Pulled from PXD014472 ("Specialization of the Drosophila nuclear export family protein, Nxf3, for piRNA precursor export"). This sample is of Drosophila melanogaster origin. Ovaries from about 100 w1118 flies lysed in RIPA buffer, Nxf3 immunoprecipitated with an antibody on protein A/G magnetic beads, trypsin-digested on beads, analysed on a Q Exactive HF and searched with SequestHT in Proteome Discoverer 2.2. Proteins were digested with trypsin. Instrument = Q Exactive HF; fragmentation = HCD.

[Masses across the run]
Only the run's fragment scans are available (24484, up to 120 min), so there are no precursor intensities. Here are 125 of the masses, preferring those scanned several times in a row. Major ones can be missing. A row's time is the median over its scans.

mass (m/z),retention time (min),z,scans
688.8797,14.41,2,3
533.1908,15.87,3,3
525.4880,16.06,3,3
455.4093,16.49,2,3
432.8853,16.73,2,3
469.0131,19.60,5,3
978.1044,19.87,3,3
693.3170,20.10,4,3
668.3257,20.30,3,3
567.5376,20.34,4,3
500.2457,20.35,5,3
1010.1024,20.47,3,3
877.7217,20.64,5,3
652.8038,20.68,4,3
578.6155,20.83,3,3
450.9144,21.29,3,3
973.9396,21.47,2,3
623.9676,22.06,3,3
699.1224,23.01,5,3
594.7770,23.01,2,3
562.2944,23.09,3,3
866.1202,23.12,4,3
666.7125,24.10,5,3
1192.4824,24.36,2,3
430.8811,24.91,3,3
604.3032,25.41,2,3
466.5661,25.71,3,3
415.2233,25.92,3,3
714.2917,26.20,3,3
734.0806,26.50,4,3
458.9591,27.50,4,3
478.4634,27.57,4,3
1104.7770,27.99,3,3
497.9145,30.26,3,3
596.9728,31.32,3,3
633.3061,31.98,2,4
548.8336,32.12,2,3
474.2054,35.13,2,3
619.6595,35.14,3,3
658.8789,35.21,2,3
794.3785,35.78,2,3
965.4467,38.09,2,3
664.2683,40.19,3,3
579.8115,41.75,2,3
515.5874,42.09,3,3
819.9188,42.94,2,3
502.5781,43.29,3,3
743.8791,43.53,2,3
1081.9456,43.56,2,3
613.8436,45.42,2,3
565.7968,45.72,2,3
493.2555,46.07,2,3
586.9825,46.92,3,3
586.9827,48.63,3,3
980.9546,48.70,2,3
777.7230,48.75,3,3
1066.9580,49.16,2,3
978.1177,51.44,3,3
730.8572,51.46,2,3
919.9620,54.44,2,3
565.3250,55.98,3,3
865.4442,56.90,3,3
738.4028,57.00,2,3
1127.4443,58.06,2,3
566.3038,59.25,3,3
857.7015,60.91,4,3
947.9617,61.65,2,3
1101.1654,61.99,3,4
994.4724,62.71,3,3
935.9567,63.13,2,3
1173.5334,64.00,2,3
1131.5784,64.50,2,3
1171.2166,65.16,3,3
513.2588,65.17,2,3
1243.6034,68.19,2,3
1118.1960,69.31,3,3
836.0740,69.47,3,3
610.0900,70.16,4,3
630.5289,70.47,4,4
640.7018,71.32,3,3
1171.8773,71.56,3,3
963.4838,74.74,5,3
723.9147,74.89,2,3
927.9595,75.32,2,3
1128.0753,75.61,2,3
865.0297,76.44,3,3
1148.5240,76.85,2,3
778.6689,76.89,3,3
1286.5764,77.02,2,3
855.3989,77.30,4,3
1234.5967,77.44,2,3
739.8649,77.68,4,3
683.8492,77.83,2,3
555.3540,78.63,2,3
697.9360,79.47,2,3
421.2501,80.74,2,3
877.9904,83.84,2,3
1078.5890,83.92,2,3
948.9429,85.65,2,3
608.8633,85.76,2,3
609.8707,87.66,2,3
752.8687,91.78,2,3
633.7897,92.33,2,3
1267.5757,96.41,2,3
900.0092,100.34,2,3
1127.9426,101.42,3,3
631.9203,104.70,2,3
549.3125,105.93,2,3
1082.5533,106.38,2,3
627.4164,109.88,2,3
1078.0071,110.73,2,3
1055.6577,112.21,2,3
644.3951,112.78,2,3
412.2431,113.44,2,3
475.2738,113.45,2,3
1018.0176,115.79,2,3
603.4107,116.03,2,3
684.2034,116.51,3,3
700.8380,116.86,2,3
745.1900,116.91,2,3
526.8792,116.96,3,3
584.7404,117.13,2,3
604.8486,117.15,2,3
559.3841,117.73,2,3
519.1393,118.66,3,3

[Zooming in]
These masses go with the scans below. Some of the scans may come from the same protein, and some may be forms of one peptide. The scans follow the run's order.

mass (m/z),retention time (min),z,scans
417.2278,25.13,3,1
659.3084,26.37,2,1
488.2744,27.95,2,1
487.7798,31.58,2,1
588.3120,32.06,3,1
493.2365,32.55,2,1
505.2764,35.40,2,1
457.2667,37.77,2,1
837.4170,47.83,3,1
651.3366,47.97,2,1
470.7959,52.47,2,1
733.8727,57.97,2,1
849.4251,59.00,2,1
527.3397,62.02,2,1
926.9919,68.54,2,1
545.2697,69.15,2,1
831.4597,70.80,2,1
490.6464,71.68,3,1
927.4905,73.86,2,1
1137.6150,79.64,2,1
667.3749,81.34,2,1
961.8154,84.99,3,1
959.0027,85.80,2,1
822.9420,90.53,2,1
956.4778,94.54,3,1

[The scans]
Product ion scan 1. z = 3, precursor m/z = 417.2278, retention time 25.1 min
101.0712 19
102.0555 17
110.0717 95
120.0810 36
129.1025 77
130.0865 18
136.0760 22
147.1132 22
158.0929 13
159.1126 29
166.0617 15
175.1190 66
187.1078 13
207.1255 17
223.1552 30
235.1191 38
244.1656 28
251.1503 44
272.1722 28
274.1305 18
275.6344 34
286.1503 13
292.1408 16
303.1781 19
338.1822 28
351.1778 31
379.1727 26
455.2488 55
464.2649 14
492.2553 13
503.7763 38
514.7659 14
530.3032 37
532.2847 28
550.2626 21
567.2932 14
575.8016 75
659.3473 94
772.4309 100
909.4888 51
Annotation: 101.07: Q immonium, 102.06: E immonium, 110.07: H immonium, 158.09: y1-NH3, 159.11: a2, 175.12: y1, 187.11: b2, 207.13: int(PH-CO), 223.16: int(HI-CO), 235.12: int(PH), 251.15: int(HI), 286.15: y2-NH3, 292.14: int(GPH), 303.18: y2, 379.17: int(SGPH), 455.25: y7^2+, 503.78: y8^2+, 530.30: y4, 532.28: y9^2+, 567.29: y10-NH3^2+, 575.80: y10^2+, 659.35: y5, 772.43: y6, 909.49: y7
Peptide: VSGPHIENLQR (prob. 99%)
Protein: Pyrroline-5-carboxylate reductase (P5cr, Q6NP47)

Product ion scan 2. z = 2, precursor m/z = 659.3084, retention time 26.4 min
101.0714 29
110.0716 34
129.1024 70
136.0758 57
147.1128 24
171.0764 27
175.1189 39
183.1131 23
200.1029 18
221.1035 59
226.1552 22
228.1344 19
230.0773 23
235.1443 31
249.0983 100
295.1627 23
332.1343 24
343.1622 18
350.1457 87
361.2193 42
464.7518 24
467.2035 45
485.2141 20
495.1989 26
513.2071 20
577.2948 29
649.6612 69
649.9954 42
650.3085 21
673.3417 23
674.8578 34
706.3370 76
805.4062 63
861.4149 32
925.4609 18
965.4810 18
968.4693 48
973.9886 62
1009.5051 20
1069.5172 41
Annotation: 101.07: Q immonium, 110.07: H immonium, 136.08: Y immonium, 175.12: y1, 221.10: a2, 249.10: b2, 332.13: b3-H2O, 350.15: b3, 361.22: y3, 485.21: a4, 495.20: b4-H2O, 513.21: b4, 577.29: y5, 650.31: prec-H2O^2+, 706.34: y6, 805.41: y7, 968.47: y8, 1069.52: y9
Peptide: [Gln->pyro-Glu]-QHTYVETDSVR (prob. 99%)
Protein: Coatomer subunit delta (deltaCOP, Q9W555)

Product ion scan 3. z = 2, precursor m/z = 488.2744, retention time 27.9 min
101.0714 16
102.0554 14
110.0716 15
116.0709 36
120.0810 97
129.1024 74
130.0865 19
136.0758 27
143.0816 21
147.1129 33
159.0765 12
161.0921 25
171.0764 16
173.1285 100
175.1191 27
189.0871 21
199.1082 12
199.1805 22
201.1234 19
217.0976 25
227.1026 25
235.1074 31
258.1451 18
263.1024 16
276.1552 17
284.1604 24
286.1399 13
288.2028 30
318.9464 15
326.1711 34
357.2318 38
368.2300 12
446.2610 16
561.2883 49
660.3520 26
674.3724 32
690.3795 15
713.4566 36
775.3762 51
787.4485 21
Annotation: 102.06: E immonium, 129.10: y1-H2O, 130.09: y1-NH3, 147.11: y1, 161.09: a2, 171.08: b2-H2O, 189.09: b2, 258.15: y2-H2O, 276.16: y2, 284.16: b3-H2O, 286.14: int(N[Deamidated]AV), 446.26: y4, 561.29: y5, 674.37: y6
Peptide: STLIN[Deamidated]AVEK (prob. 99%)
Protein: Pyrroline-5-carboxylate reductase (P5cr, Q6NP47)

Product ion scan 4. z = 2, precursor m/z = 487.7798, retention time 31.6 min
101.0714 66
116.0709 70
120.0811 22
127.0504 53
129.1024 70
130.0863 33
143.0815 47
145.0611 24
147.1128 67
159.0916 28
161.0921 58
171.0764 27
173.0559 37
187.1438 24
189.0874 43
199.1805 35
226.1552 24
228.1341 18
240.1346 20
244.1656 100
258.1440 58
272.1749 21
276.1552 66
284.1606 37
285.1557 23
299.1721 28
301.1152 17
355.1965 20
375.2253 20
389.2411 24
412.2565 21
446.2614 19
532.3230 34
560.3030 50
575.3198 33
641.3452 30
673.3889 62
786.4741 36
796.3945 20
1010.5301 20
Against scan 3, this peptide measures about 0.99 Da lighter. Recurring here: scan 3's b2, y1, y2 and y4. Shifted by that mass: scan 3's y5 to 560.30, y6 to 673.39.
Annotation: 129.10: y1-H2O, 130.09: y1-NH3, 147.11: y1, 161.09: a2, 171.08: b2-H2O, 189.09: b2, 258.14: y2-H2O, 276.16: y2, 284.16: b3-H2O, 285.16: int(NAV), 299.17: int(INA), 375.23: y3, 412.26: int(LINA), 446.26: y4, 560.30: y5, 673.39: y6, 786.47: y7
Peptide: STLINAVEK (prob. 99%)
Protein: Pyrroline-5-carboxylate reductase (P5cr, Q6NP47)

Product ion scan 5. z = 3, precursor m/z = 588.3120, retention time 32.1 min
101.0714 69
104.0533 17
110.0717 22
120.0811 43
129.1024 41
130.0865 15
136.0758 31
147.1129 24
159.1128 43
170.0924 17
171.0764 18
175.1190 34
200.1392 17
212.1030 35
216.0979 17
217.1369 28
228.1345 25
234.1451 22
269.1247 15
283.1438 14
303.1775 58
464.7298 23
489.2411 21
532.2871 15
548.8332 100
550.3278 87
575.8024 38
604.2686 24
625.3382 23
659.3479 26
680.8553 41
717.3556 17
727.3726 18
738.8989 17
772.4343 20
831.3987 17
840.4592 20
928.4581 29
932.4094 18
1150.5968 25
Compared with scan 1, this peptide measures about 513.25 Da heavier. Recurring here: scan 1's y1, y2, y5, y6, y9^2+ and y10^2+.
Annotation: 101.07: Q immonium, 110.07: H immonium, 175.12: y1, 269.12: b3-H2O, 303.18: y2, 532.29: y9^2+, 575.80: y10^2+, 625.34: y11^2+, 659.35: y5, 680.86: y12-NH3^2+, 738.90: y13^2+, 772.43: y6, 1150.60: y10
Peptide: ASQVQVSGPHIENLQR (prob. 99%)
Protein: Pyrroline-5-carboxylate reductase (P5cr, Q6NP47)

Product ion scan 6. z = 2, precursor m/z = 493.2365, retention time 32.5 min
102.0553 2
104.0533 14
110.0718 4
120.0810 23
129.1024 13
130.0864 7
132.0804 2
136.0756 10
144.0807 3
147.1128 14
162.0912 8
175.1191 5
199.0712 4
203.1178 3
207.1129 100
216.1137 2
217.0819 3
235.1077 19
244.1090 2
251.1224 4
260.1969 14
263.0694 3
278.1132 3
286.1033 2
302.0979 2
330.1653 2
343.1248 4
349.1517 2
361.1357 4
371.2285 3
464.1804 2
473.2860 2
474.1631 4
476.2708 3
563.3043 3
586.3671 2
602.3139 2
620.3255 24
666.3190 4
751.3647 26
Annotation: 102.06: E immonium, 104.05: M immonium, 120.08: F immonium, 129.10: y1-H2O, 130.09: y1-NH3, 147.11: y1, 199.07: int(SE-H2O), 207.11: a2, 217.08: int(SE), 235.11: b2, 260.20: y2, 330.17: int(SEL), 361.14: int(GSSE), 371.23: y3-H2O, 476.27: y4, 563.30: y5, 602.31: y6-H2O, 620.33: y6, 751.36: y7
Peptide: SFMGSSELK (prob. 99%)
Protein: Pyrroline-5-carboxylate reductase (P5cr, Q6NP47)

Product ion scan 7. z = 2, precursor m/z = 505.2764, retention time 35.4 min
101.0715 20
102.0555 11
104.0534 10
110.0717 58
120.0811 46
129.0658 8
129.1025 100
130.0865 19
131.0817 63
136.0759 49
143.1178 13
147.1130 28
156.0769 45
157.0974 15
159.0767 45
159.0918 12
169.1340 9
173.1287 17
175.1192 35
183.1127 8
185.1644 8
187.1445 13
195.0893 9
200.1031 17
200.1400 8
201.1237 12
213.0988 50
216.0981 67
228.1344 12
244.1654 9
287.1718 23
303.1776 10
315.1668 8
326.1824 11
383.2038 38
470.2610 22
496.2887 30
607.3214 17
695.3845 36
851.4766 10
Annotation: 101.07: Q immonium, 110.07: H immonium, 129.07: int(AG), 129.10: int(GV-CO), 131.08: a2, 156.08: y1, 157.10: int(GV), 159.08: b2, 195.09: y2-H2O, 200.10: int(AQ), 213.10: y2, 216.10: b3, 228.13: int(AGV), 287.17: a4, 315.17: b4, 326.18: y3, 383.20: y4, 496.29: y5, 607.32: y6-NH3, 695.38: y7, 851.48: y9
Peptide: SAGVAQLGLGH (prob. 99%)
Protein: Nucleolar protein 56 (Nop56, Q8IGT5)

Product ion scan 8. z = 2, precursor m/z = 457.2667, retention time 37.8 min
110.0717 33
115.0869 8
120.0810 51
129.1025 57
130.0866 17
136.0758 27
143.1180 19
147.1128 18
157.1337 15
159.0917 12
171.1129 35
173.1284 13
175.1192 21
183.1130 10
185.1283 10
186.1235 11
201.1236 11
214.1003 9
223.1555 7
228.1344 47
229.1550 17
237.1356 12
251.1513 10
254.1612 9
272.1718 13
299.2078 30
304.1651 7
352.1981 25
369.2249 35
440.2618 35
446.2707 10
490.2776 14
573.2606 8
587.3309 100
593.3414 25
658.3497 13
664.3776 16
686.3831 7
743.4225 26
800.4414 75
Annotation: 120.08: F immonium, 143.12: a2, 171.11: b2, 228.13: b3, 254.16: y2-H2O, 272.17: y2, 304.17: int(GVF), 352.20: y3-NH3, 369.22: y3, 440.26: y4, 587.33: y5, 743.42: y7, 800.44: y8
Peptide: LGGVFAPRP (prob. 99%)
Protein: Small ribosomal subunit protein eS4 (RpS4, P41042)

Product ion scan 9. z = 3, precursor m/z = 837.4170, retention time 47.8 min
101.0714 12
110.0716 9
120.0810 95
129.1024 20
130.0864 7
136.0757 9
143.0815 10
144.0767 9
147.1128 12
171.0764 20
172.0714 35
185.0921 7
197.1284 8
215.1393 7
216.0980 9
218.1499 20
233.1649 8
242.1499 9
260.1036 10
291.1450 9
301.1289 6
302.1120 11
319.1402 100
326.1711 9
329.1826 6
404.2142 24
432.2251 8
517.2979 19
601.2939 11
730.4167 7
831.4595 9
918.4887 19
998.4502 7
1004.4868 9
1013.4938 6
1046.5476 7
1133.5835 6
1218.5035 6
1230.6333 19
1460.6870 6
Annotation: nothing assigned
Peptide: unidentified

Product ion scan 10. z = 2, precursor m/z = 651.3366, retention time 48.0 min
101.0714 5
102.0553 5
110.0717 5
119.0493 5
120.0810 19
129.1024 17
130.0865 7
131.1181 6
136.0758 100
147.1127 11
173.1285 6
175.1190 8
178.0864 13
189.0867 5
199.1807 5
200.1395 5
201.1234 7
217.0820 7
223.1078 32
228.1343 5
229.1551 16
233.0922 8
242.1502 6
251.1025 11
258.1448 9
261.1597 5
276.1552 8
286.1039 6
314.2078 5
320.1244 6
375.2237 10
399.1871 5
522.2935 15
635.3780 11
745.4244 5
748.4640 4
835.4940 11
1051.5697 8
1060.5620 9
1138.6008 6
Annotation: 102.06: E immonium, 120.08: F immonium, 129.10: y1-H2O, 130.09: y1-NH3, 136.08: Y immonium, 147.11: y1, 173.13: int(SI-CO), 189.09: int(SE-CO), 201.12: int(SI), 217.08: int(SE), 223.11: a2, 233.09: b2-H2O, 251.10: b2, 258.14: y2-H2O, 261.16: int(LF), 276.16: y2, 314.21: int(SIL), 320.12: b3-H2O, 375.22: y3, 522.29: y4, 635.38: y5, 748.46: y6, 835.49: y7, 1051.57: y9, 1138.60: y10
Peptide: YSSESILFVEK (prob. 99%)
Protein: Coatomer subunit delta (deltaCOP, Q9W555)

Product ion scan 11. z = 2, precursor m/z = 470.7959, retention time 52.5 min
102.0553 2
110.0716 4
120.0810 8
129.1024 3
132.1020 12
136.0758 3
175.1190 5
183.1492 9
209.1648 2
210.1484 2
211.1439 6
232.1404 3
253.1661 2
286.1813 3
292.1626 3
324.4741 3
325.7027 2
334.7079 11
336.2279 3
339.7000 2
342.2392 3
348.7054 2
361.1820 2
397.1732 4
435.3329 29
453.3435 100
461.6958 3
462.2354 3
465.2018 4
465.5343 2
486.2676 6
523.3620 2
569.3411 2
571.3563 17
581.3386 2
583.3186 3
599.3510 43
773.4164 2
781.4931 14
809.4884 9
Annotation: 102.06: E immonium, 132.10: y1, 253.17: b2-NH3, 339.70: b6-H2O^2+, 342.24: y3, 348.71: b6^2+, 486.27: b4, 571.36: a5, 581.34: b5-H2O, 599.35: b5, 781.49: a7, 809.49: b7
Peptide: LRESLPLL (prob. 95%)
Protein: Small ribosomal subunit protein eS4 (RpS4, P41042)

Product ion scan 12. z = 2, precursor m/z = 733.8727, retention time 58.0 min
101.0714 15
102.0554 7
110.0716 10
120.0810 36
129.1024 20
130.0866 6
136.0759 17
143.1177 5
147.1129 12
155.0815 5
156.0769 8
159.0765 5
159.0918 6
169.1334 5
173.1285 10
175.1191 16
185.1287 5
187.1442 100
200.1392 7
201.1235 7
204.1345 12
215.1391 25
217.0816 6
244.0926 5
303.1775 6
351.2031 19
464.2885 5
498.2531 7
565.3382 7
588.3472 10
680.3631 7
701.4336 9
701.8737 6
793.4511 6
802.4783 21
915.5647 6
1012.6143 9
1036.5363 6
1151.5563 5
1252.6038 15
Annotation: 101.07: Q immonium, 120.08: F immonium, 129.10: y1-H2O, 130.09: y1-NH3, 147.11: y1, 187.14: a2, 204.13: y2, 215.14: b2, 217.08: int(TD), 244.09: int(DQ), 351.20: y3, 464.29: y4, 565.34: y5, 680.36: y6, 793.45: y7, 1036.54: y9, 1151.56: y10, 1252.60: y11
Peptide: TITDDQLDTIFGK (prob. 99%)
Protein: Protein sex-lethal (Sxl, P19339)

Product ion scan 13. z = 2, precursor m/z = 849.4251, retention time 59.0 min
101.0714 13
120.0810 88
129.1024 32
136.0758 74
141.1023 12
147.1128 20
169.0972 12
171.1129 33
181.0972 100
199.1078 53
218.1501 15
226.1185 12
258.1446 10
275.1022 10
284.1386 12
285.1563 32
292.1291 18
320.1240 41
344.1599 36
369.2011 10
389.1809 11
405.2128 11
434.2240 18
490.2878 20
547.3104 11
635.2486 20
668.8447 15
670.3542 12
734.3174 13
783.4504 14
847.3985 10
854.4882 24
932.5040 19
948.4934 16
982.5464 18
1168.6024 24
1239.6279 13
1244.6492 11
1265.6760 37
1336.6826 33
Annotation: 129.10: y1-H2O, 136.08: Y immonium, 141.10: int(PA-CO), 147.11: y1, 169.10: int(PA), 171.11: a2, 181.10: b2-H2O, 199.11: b2, 226.12: int(PAG), 258.14: y2-H2O, 292.13: int(AGY), 344.16: b3-H2O, 389.18: int(YPAG), 490.29: y4, 635.25: int(PAGYMD), 668.84: y12^2+, 1168.60: y10, 1239.63: y11, 1336.68: y12
Peptide: PTYPAGYMDVITLEK (prob. 99%)
Protein: Small ribosomal subunit protein eS4 (RpS4, P41042)

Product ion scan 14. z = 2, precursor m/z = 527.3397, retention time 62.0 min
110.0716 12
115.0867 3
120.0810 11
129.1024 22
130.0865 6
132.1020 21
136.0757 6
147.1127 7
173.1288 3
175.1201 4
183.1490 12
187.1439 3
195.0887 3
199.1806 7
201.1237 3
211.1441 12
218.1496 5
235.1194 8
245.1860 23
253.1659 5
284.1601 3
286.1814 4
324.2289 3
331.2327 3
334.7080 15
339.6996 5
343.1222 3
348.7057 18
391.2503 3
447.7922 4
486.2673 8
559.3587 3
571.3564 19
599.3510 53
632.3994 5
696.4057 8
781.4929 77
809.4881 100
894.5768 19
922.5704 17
Relative to scan 11, the neutral mass is about 113.09 Da heavier. Shared peaks include scan 11's b4, b5, b6^2+, b7 and y1.
Annotation: 132.10: y1, 173.13: int(SL-CO), 183.15: int(LP-CO), 201.12: int(SL), 211.14: int(LP), 245.19: y2, 253.17: b2-NH3, 324.23: int(LPL), 339.70: b6-H2O^2+, 348.71: b6^2+, 486.27: b4, 571.36: a5, 599.35: b5, 696.41: b6, 781.49: a7, 809.49: b7, 894.58: a8, 922.57: b8
Peptide: LRESLPLLI (prob. 99%)
Protein: Small ribosomal subunit protein eS4 (RpS4, P41042)

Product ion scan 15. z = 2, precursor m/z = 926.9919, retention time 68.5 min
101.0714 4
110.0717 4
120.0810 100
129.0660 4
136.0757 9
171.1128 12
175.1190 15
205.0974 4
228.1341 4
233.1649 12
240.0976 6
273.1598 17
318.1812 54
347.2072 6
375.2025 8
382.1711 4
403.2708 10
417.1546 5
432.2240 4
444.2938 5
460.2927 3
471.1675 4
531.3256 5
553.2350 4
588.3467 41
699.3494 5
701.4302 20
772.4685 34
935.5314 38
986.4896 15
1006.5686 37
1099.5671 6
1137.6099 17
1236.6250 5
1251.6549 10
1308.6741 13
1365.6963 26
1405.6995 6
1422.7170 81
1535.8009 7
Annotation: 120.08: F immonium, 136.08: Y immonium, 171.11: b2, 175.12: y1, 205.10: int(GF), 228.13: int(IGG), 318.18: b3, 375.20: int(GFIG), 444.29: y4, 531.33: y5, 588.35: y6, 699.35: b8-NH3, 701.43: y7, 772.47: y8, 935.53: y9, 1006.57: y10, 1137.61: y11, 1251.65: y12, 1308.67: y13, 1365.70: y14, 1405.70: y15-NH3, 1422.72: y15, 1535.80: y16
Peptide: IGFIGGGNMAYAIGSGLVR (prob. 99%)
Protein: Pyrroline-5-carboxylate reductase (P5cr, Q6NP47)

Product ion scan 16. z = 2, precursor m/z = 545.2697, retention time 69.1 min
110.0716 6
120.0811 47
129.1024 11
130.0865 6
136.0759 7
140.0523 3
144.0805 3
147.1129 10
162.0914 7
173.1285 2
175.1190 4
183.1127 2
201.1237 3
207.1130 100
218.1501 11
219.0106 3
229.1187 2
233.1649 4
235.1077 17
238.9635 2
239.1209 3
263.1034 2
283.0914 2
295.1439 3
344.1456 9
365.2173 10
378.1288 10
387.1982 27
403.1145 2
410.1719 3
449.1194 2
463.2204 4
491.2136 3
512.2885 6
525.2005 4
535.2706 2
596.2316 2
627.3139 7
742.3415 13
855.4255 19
Annotation: 120.08: F immonium, 129.10: y1-H2O, 130.09: y1-NH3, 147.11: y1, 201.12: y2-NH3, 207.11: a2, 218.15: y2, 229.12: int(LD), 235.11: b2, 263.10: int(DF), 295.14: int(FF), 344.15: int(LDD), 365.22: y3, 378.13: int(DDF), 410.17: int(DFF), 463.22: b4, 491.21: int(FLDD), 512.29: y4, 525.20: int(DDFF), 627.31: y5, 742.34: y6, 855.43: y7
Peptide: SFLDDFFAK (prob. 99%)
Protein: Nucleolar protein 56 (Nop56, Q8IGT5)

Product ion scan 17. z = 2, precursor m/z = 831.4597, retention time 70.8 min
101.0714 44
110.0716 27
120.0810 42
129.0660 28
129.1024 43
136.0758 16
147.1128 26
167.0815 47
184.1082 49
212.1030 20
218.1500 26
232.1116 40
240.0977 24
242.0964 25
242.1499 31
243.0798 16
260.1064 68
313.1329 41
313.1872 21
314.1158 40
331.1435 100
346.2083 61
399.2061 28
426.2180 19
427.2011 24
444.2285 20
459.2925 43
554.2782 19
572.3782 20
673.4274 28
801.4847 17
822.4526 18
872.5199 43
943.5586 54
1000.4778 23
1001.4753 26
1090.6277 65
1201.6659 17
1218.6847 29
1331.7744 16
Annotation: 101.07: a1, 120.08: F immonium, 129.07: int(GA), 129.10: y1-H2O, 147.11: y1, 218.15: y2, 232.11: a2, 242.10: b2-H2O, 242.15: int(LQ), 243.08: b2-NH3, 260.11: b2, 313.13: b3-H2O, 313.19: int(ALQ), 314.12: b3-NH3, 331.14: b3, 346.21: y4, 426.22: b4-H2O, 427.20: b4-NH3, 444.23: b4, 459.29: y5, 554.28: b5-H2O, 572.38: y6, 673.43: y7, 801.48: y8, 822.45: prec-H2O^2+, 872.52: y9, 943.56: y10, 1090.63: y11, 1201.67: y12-NH3, 1218.68: y12, 1331.77: y13
Peptide: QMALQFAAQTLLGAAK (prob. 99%)
Protein: Pyrroline-5-carboxylate reductase (P5cr, Q6NP47)

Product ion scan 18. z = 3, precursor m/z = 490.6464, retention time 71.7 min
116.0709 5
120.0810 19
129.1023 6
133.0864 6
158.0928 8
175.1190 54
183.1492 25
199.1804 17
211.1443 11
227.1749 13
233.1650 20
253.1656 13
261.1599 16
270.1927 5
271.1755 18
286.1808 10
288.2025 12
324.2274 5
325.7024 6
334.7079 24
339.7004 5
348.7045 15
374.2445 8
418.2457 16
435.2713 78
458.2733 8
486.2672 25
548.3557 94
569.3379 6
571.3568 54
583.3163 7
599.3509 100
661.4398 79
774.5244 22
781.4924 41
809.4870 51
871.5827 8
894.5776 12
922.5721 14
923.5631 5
Compared with scan 14, this peptide measures about 416.25 Da heavier. Shared peaks include that scan's b4, b5, b6^2+, b7 and b8. Moved by the same mass: scan 14's y1 to 548.36 (y4 here), y2 to 661.44 (y5 here).
Annotation: 120.08: F immonium, 158.09: y1-NH3, 175.12: y1, 183.15: int(LP-CO), 199.18: int(LL-CO), 211.14: int(LP), 227.17: int(LL), 233.17: int(IF-CO), 253.17: b2-NH3, 261.16: int(IF), 270.19: b2, 271.18: y2-NH3, 288.20: y2, 324.23: int(LPL), 339.70: b6-H2O^2+, 348.70: b6^2+, 374.24: int(LIF), 418.25: y3-NH3, 435.27: y3, 458.27: a4, 486.27: b4, 548.36: y4, 571.36: a5, 599.35: b5, 661.44: y5, 774.52: y6, 781.49: a7, 809.49: b7, 871.58: y7, 894.58: a8, 922.57: b8
Peptide: LRESLPLLIFLR (prob. 99%)
Protein: Small ribosomal subunit protein eS4 (RpS4, P41042)

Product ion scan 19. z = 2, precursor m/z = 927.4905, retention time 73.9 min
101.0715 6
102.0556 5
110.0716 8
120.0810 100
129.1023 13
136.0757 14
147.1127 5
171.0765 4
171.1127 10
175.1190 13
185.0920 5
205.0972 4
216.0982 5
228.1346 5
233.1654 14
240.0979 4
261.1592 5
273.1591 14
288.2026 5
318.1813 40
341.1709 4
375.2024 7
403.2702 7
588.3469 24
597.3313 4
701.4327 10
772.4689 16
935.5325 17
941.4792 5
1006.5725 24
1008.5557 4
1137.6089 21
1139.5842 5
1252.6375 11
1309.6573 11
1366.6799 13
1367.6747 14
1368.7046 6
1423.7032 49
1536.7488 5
Compared with scan 15, the neutral mass is about 1.00 Da heavier. Shared peaks include that scan's b3, y1, y6, y7, y8, y9, y10 and y11. Moved by the same mass: that scan's y12 to 1252.64, y13 to 1309.66, y14 to 1366.68, y15 to 1423.70.
Annotation: 120.08: F immonium, 136.08: Y immonium, 171.11: b2, 175.12: y1, 205.10: int(GF), 228.13: int(IGG), 233.17: int(FI-CO), 261.16: int(FI), 318.18: b3, 375.20: int(GFIG), 588.35: y6, 701.43: y7, 772.47: y8, 935.53: y9, 1006.57: y10, 1137.61: y11, 1252.64: y12, 1309.66: y13, 1366.68: y14, 1367.67: y14 isotope, 1423.70: y15
Peptide: IGFIGGGN[Deamidated]MAYAIGSGLVR (prob. 99%)
Protein: Pyrroline-5-carboxylate reductase (P5cr, Q6NP47)

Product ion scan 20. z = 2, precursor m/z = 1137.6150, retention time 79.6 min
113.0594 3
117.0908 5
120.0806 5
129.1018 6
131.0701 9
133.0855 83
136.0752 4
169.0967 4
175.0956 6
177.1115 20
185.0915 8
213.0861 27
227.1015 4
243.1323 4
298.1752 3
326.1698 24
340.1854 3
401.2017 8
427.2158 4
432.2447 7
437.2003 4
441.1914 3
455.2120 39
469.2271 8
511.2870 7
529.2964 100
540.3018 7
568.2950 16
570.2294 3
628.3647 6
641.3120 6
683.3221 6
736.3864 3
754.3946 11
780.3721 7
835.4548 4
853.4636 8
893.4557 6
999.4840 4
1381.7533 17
Annotation: 129.10: y1-H2O, 185.09: a2, 213.09: b2, 227.10: int(PE), 243.13: int(LE), 298.18: a3, 326.17: b3, 340.19: int(EIP), 432.24: y4, 455.21: int(PDLE), 469.23: int(EIPE), 511.29: y5-H2O, 529.30: y5, 568.30: int(PDLEI), 628.36: y6, 641.31: int(PELETA), 780.37: b7, 893.46: b8, 1381.75: y13
Peptide: DPIPDLEIPELETALVPPSTK (prob. 90%)
Protein: IP17876p (CG8709, A2RVH5)

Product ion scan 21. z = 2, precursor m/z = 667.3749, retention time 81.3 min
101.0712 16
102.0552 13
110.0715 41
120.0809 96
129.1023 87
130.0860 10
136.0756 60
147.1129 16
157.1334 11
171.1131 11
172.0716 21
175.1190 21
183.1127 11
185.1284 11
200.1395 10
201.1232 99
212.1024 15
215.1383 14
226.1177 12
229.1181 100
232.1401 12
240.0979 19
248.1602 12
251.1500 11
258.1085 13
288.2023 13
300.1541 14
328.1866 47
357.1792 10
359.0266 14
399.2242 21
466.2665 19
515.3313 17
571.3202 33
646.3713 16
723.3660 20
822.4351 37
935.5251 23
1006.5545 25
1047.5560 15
Annotation: 101.07: Q immonium, 102.06: E immonium, 120.08: F immonium, 129.10: y1-H2O, 130.09: y1-NH3, 147.11: y1, 157.13: int(AI-CO), 171.11: int(VA), 185.13: int(AI), 201.12: a2, 229.12: b2, 240.10: int(EQ-H2O), 248.16: y2, 258.11: int(EQ), 328.19: b3, 357.18: int(VEQ), 399.22: b4, 466.27: y4, 723.37: y6, 822.44: y7, 935.53: y8, 1006.55: y9
Peptide: DLVAIVEQFATK (prob. 99%)
Protein: DNA ligase (DNAlig3, Q9VG84)

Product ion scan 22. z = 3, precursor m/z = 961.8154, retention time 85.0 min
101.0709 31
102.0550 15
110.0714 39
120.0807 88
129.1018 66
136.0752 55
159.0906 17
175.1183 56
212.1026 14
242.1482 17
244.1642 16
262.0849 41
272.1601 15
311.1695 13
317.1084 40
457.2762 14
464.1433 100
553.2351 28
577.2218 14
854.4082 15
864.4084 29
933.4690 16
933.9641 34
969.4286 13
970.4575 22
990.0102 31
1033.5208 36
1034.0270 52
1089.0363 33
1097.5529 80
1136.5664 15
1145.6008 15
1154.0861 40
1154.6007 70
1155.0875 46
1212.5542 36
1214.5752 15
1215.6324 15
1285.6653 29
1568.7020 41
Annotation: 101.07: Q immonium, 120.08: F immonium, 175.12: y1, 242.15: int(IQ), 262.08: int(NM[Oxidation]), 272.16: int(SIA), 317.11: b3, 464.14: b4, 577.22: b5, 854.41: y7, 933.47: y16^2+, 933.96: y16^2+ isotope, 969.43: y8, 990.01: y17^2+, 1033.52: y18^2+, 1034.03: y18^2+ isotope, 1089.04: y19-NH3^2+, 1097.55: y9, 1145.60: y20-NH3^2+, 1154.09: y20^2+, 1212.55: y10, 1568.70: y13
Peptide: SDNM[Oxidation]IIQSIALLDQLDKDVNTFSMR (prob. 90%)
Protein: Nucleolar protein 56 (Nop56, Q8IGT5)

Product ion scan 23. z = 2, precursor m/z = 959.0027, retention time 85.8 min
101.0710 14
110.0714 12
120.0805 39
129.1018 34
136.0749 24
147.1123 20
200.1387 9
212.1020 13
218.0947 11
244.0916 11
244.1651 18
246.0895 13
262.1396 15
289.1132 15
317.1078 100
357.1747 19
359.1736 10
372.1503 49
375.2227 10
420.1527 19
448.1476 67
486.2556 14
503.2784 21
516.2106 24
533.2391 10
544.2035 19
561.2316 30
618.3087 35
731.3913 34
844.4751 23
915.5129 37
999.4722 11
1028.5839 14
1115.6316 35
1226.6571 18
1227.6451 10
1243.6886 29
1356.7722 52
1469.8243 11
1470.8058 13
Annotation: 101.07: Q immonium, 129.10: y1-H2O, 147.11: y1, 218.09: int(NM-CO), 244.09: int(DQ), 246.09: int(NM), 262.14: y2, 289.11: a3, 317.11: b3, 357.17: int(LDQ), 359.17: int(NMI), 375.22: y3, 420.15: a4, 448.15: b4, 486.26: y4-NH3, 503.28: y4, 533.24: a5, 544.20: b5-NH3, 561.23: b5, 618.31: y5, 731.39: y6, 844.48: y7, 915.51: y8, 1115.63: y10, 1226.66: y11-NH3, 1243.69: y11, 1356.77: y12
Peptide: SDNMIIQSIALLDQLDK (prob. 99%)
Protein: Nucleolar protein 56 (Nop56, Q8IGT5)

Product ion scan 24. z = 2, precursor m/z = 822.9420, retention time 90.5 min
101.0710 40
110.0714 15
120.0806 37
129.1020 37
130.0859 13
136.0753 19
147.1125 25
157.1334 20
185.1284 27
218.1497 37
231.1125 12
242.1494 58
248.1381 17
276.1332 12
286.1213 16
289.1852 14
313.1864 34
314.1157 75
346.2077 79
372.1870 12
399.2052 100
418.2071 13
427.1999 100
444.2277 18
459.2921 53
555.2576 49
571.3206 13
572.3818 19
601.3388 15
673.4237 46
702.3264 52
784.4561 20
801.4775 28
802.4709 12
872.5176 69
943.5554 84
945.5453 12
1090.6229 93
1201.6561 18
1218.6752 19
Against scan 17, the neutral mass is about 17.04 Da lighter. Shared peaks include scan 17's y4, y5, y7, y8, y9, y10, y11 and y12. Shifted by that mass: scan 17's b3 to 314.12, b4 to 427.20.
Annotation: 101.07: Q immonium, 120.08: F immonium, 129.10: y1-H2O, 130.09: y1-NH3, 147.11: y1, 157.13: int(AL-CO), 185.13: int(AL), 218.15: y2, 242.15: int(LQ), 248.14: int(QF-CO), 276.13: int(QF), 286.12: a3, 289.19: y3, 313.19: int(ALQ), 314.12: b3, 346.21: y4, 372.19: int(AAQT), 399.21: a4, 418.21: int(QFAA), 427.20: b4, 444.23: int(MALQ), 459.29: y5, 555.26: b5, 673.42: y7, 702.33: b6, 784.46: y8-NH3, 801.48: y8, 872.52: y9, 943.56: y10, 1090.62: y11, 1201.66: y12-NH3, 1218.68: y12
Peptide: [Gln->pyro-Glu]-QMALQFAAQTLLGAAK (prob. 99%)
Protein: Pyrroline-5-carboxylate reductase (P5cr, Q6NP47)

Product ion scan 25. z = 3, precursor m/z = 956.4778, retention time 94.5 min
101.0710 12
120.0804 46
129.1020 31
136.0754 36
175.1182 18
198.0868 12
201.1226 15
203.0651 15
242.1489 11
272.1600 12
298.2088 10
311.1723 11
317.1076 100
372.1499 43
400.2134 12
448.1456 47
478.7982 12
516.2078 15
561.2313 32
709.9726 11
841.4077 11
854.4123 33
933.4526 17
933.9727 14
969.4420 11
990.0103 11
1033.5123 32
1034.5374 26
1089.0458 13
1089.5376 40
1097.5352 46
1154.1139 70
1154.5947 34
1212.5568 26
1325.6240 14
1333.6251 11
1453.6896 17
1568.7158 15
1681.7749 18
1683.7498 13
Relative to scan 22, this peptide measures about 16.01 Da lighter. Shared peaks include scan 22's y1, y7, y8, y9, y10, y13, y17^2+ and y18^2+.
Annotation: 101.07: Q immonium, 120.08: F immonium, 175.12: y1, 201.12: int(SI), 203.07: b2, 242.15: int(IQ), 272.16: int(SIA), 298.21: int(IAL), 317.11: b3, 400.21: int(QSIA), 448.15: b4, 561.23: b5, 841.41: y14^2+, 854.41: y7, 969.44: y8, 990.01: y17^2+, 1033.51: y18^2+, 1089.05: y19-NH3^2+, 1097.54: y9, 1154.11: y20^2+, 1212.56: y10, 1325.62: y11, 1453.69: y12, 1568.72: y13
Peptide: SDNMIIQSIALLDQLDKDVNTFSMR (prob. 99%)
Protein: Nucleolar protein 56 (Nop56, Q8IGT5)

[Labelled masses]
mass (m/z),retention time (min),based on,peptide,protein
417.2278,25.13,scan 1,VSGPHIENLQR,P5cr
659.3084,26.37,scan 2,[Gln->pyro-Glu]-QHTYVETDSVR,deltaCOP
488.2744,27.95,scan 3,STLIN[Deamidated]AVEK,P5cr
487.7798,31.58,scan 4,STLINAVEK,P5cr
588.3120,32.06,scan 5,ASQVQVSGPHIENLQR,P5cr
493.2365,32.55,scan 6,SFMGSSELK,P5cr
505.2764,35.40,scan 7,SAGVAQLGLGH,Nop56
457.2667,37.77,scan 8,LGGVFAPRP,RpS4
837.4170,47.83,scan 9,unlabelled,-
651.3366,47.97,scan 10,YSSESILFVEK,deltaCOP
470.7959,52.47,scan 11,LRESLPLL,RpS4
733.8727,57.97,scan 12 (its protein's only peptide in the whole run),TITDDQLDTIFGK,Sxl (rests on one peptide)
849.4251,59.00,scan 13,PTYPAGYMDVITLEK,RpS4
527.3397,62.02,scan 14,LRESLPLLI,RpS4
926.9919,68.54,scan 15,IGFIGGGNMAYAIGSGLVR,P5cr
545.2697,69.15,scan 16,SFLDDFFAK,Nop56
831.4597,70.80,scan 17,QMALQFAAQTLLGAAK,P5cr
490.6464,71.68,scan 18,LRESLPLLIFLR,RpS4
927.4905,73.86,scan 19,IGFIGGGN[Deamidated]MAYAIGSGLVR,P5cr
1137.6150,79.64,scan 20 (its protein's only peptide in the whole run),DPIPDLEIPELETALVPPSTK,IP17876p (A2RVH5) (rests on one peptide)
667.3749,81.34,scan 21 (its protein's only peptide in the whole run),DLVAIVEQFATK,DNAlig3 (rests on one peptide)
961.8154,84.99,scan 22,SDNM[Oxidation]IIQSIALLDQLDKDVNTFSMR,Nop56
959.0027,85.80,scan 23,SDNMIIQSIALLDQLDK,Nop56
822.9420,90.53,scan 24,[Gln->pyro-Glu]-QMALQFAAQTLLGAAK,P5cr
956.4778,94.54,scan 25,SDNMIIQSIALLDQLDKDVNTFSMR,Nop56

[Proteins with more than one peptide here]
- Scans 1, 3, 4, 5, 6, 15, 17, 19 and 24: 6 peptides of Pyrroline-5-carboxylate reductase (P5cr, Q6NP47). These scans cover residues 69-87, 93-108, 178-186, 270-285 and 322-330 of its 341 residues.
- Scans 2 and 10: 2 peptides of Coatomer subunit delta (deltaCOP, Q9W555). These scans cover residues 45-55 and 518-528 of its 532 residues.
- Scans 7, 16, 22, 23 and 25: 4 peptides of Nucleolar protein 56 (Nop56, Q8IGT5). These scans cover residues 78-86, 141-151 and 165-189 of its 496 residues.
- Scans 8, 11, 13, 14 and 18: 5 peptides of Small ribosomal subunit protein eS4 (RpS4, P41042). These scans cover residues 23-31, 38-49 and 80-94 of its 261 residues.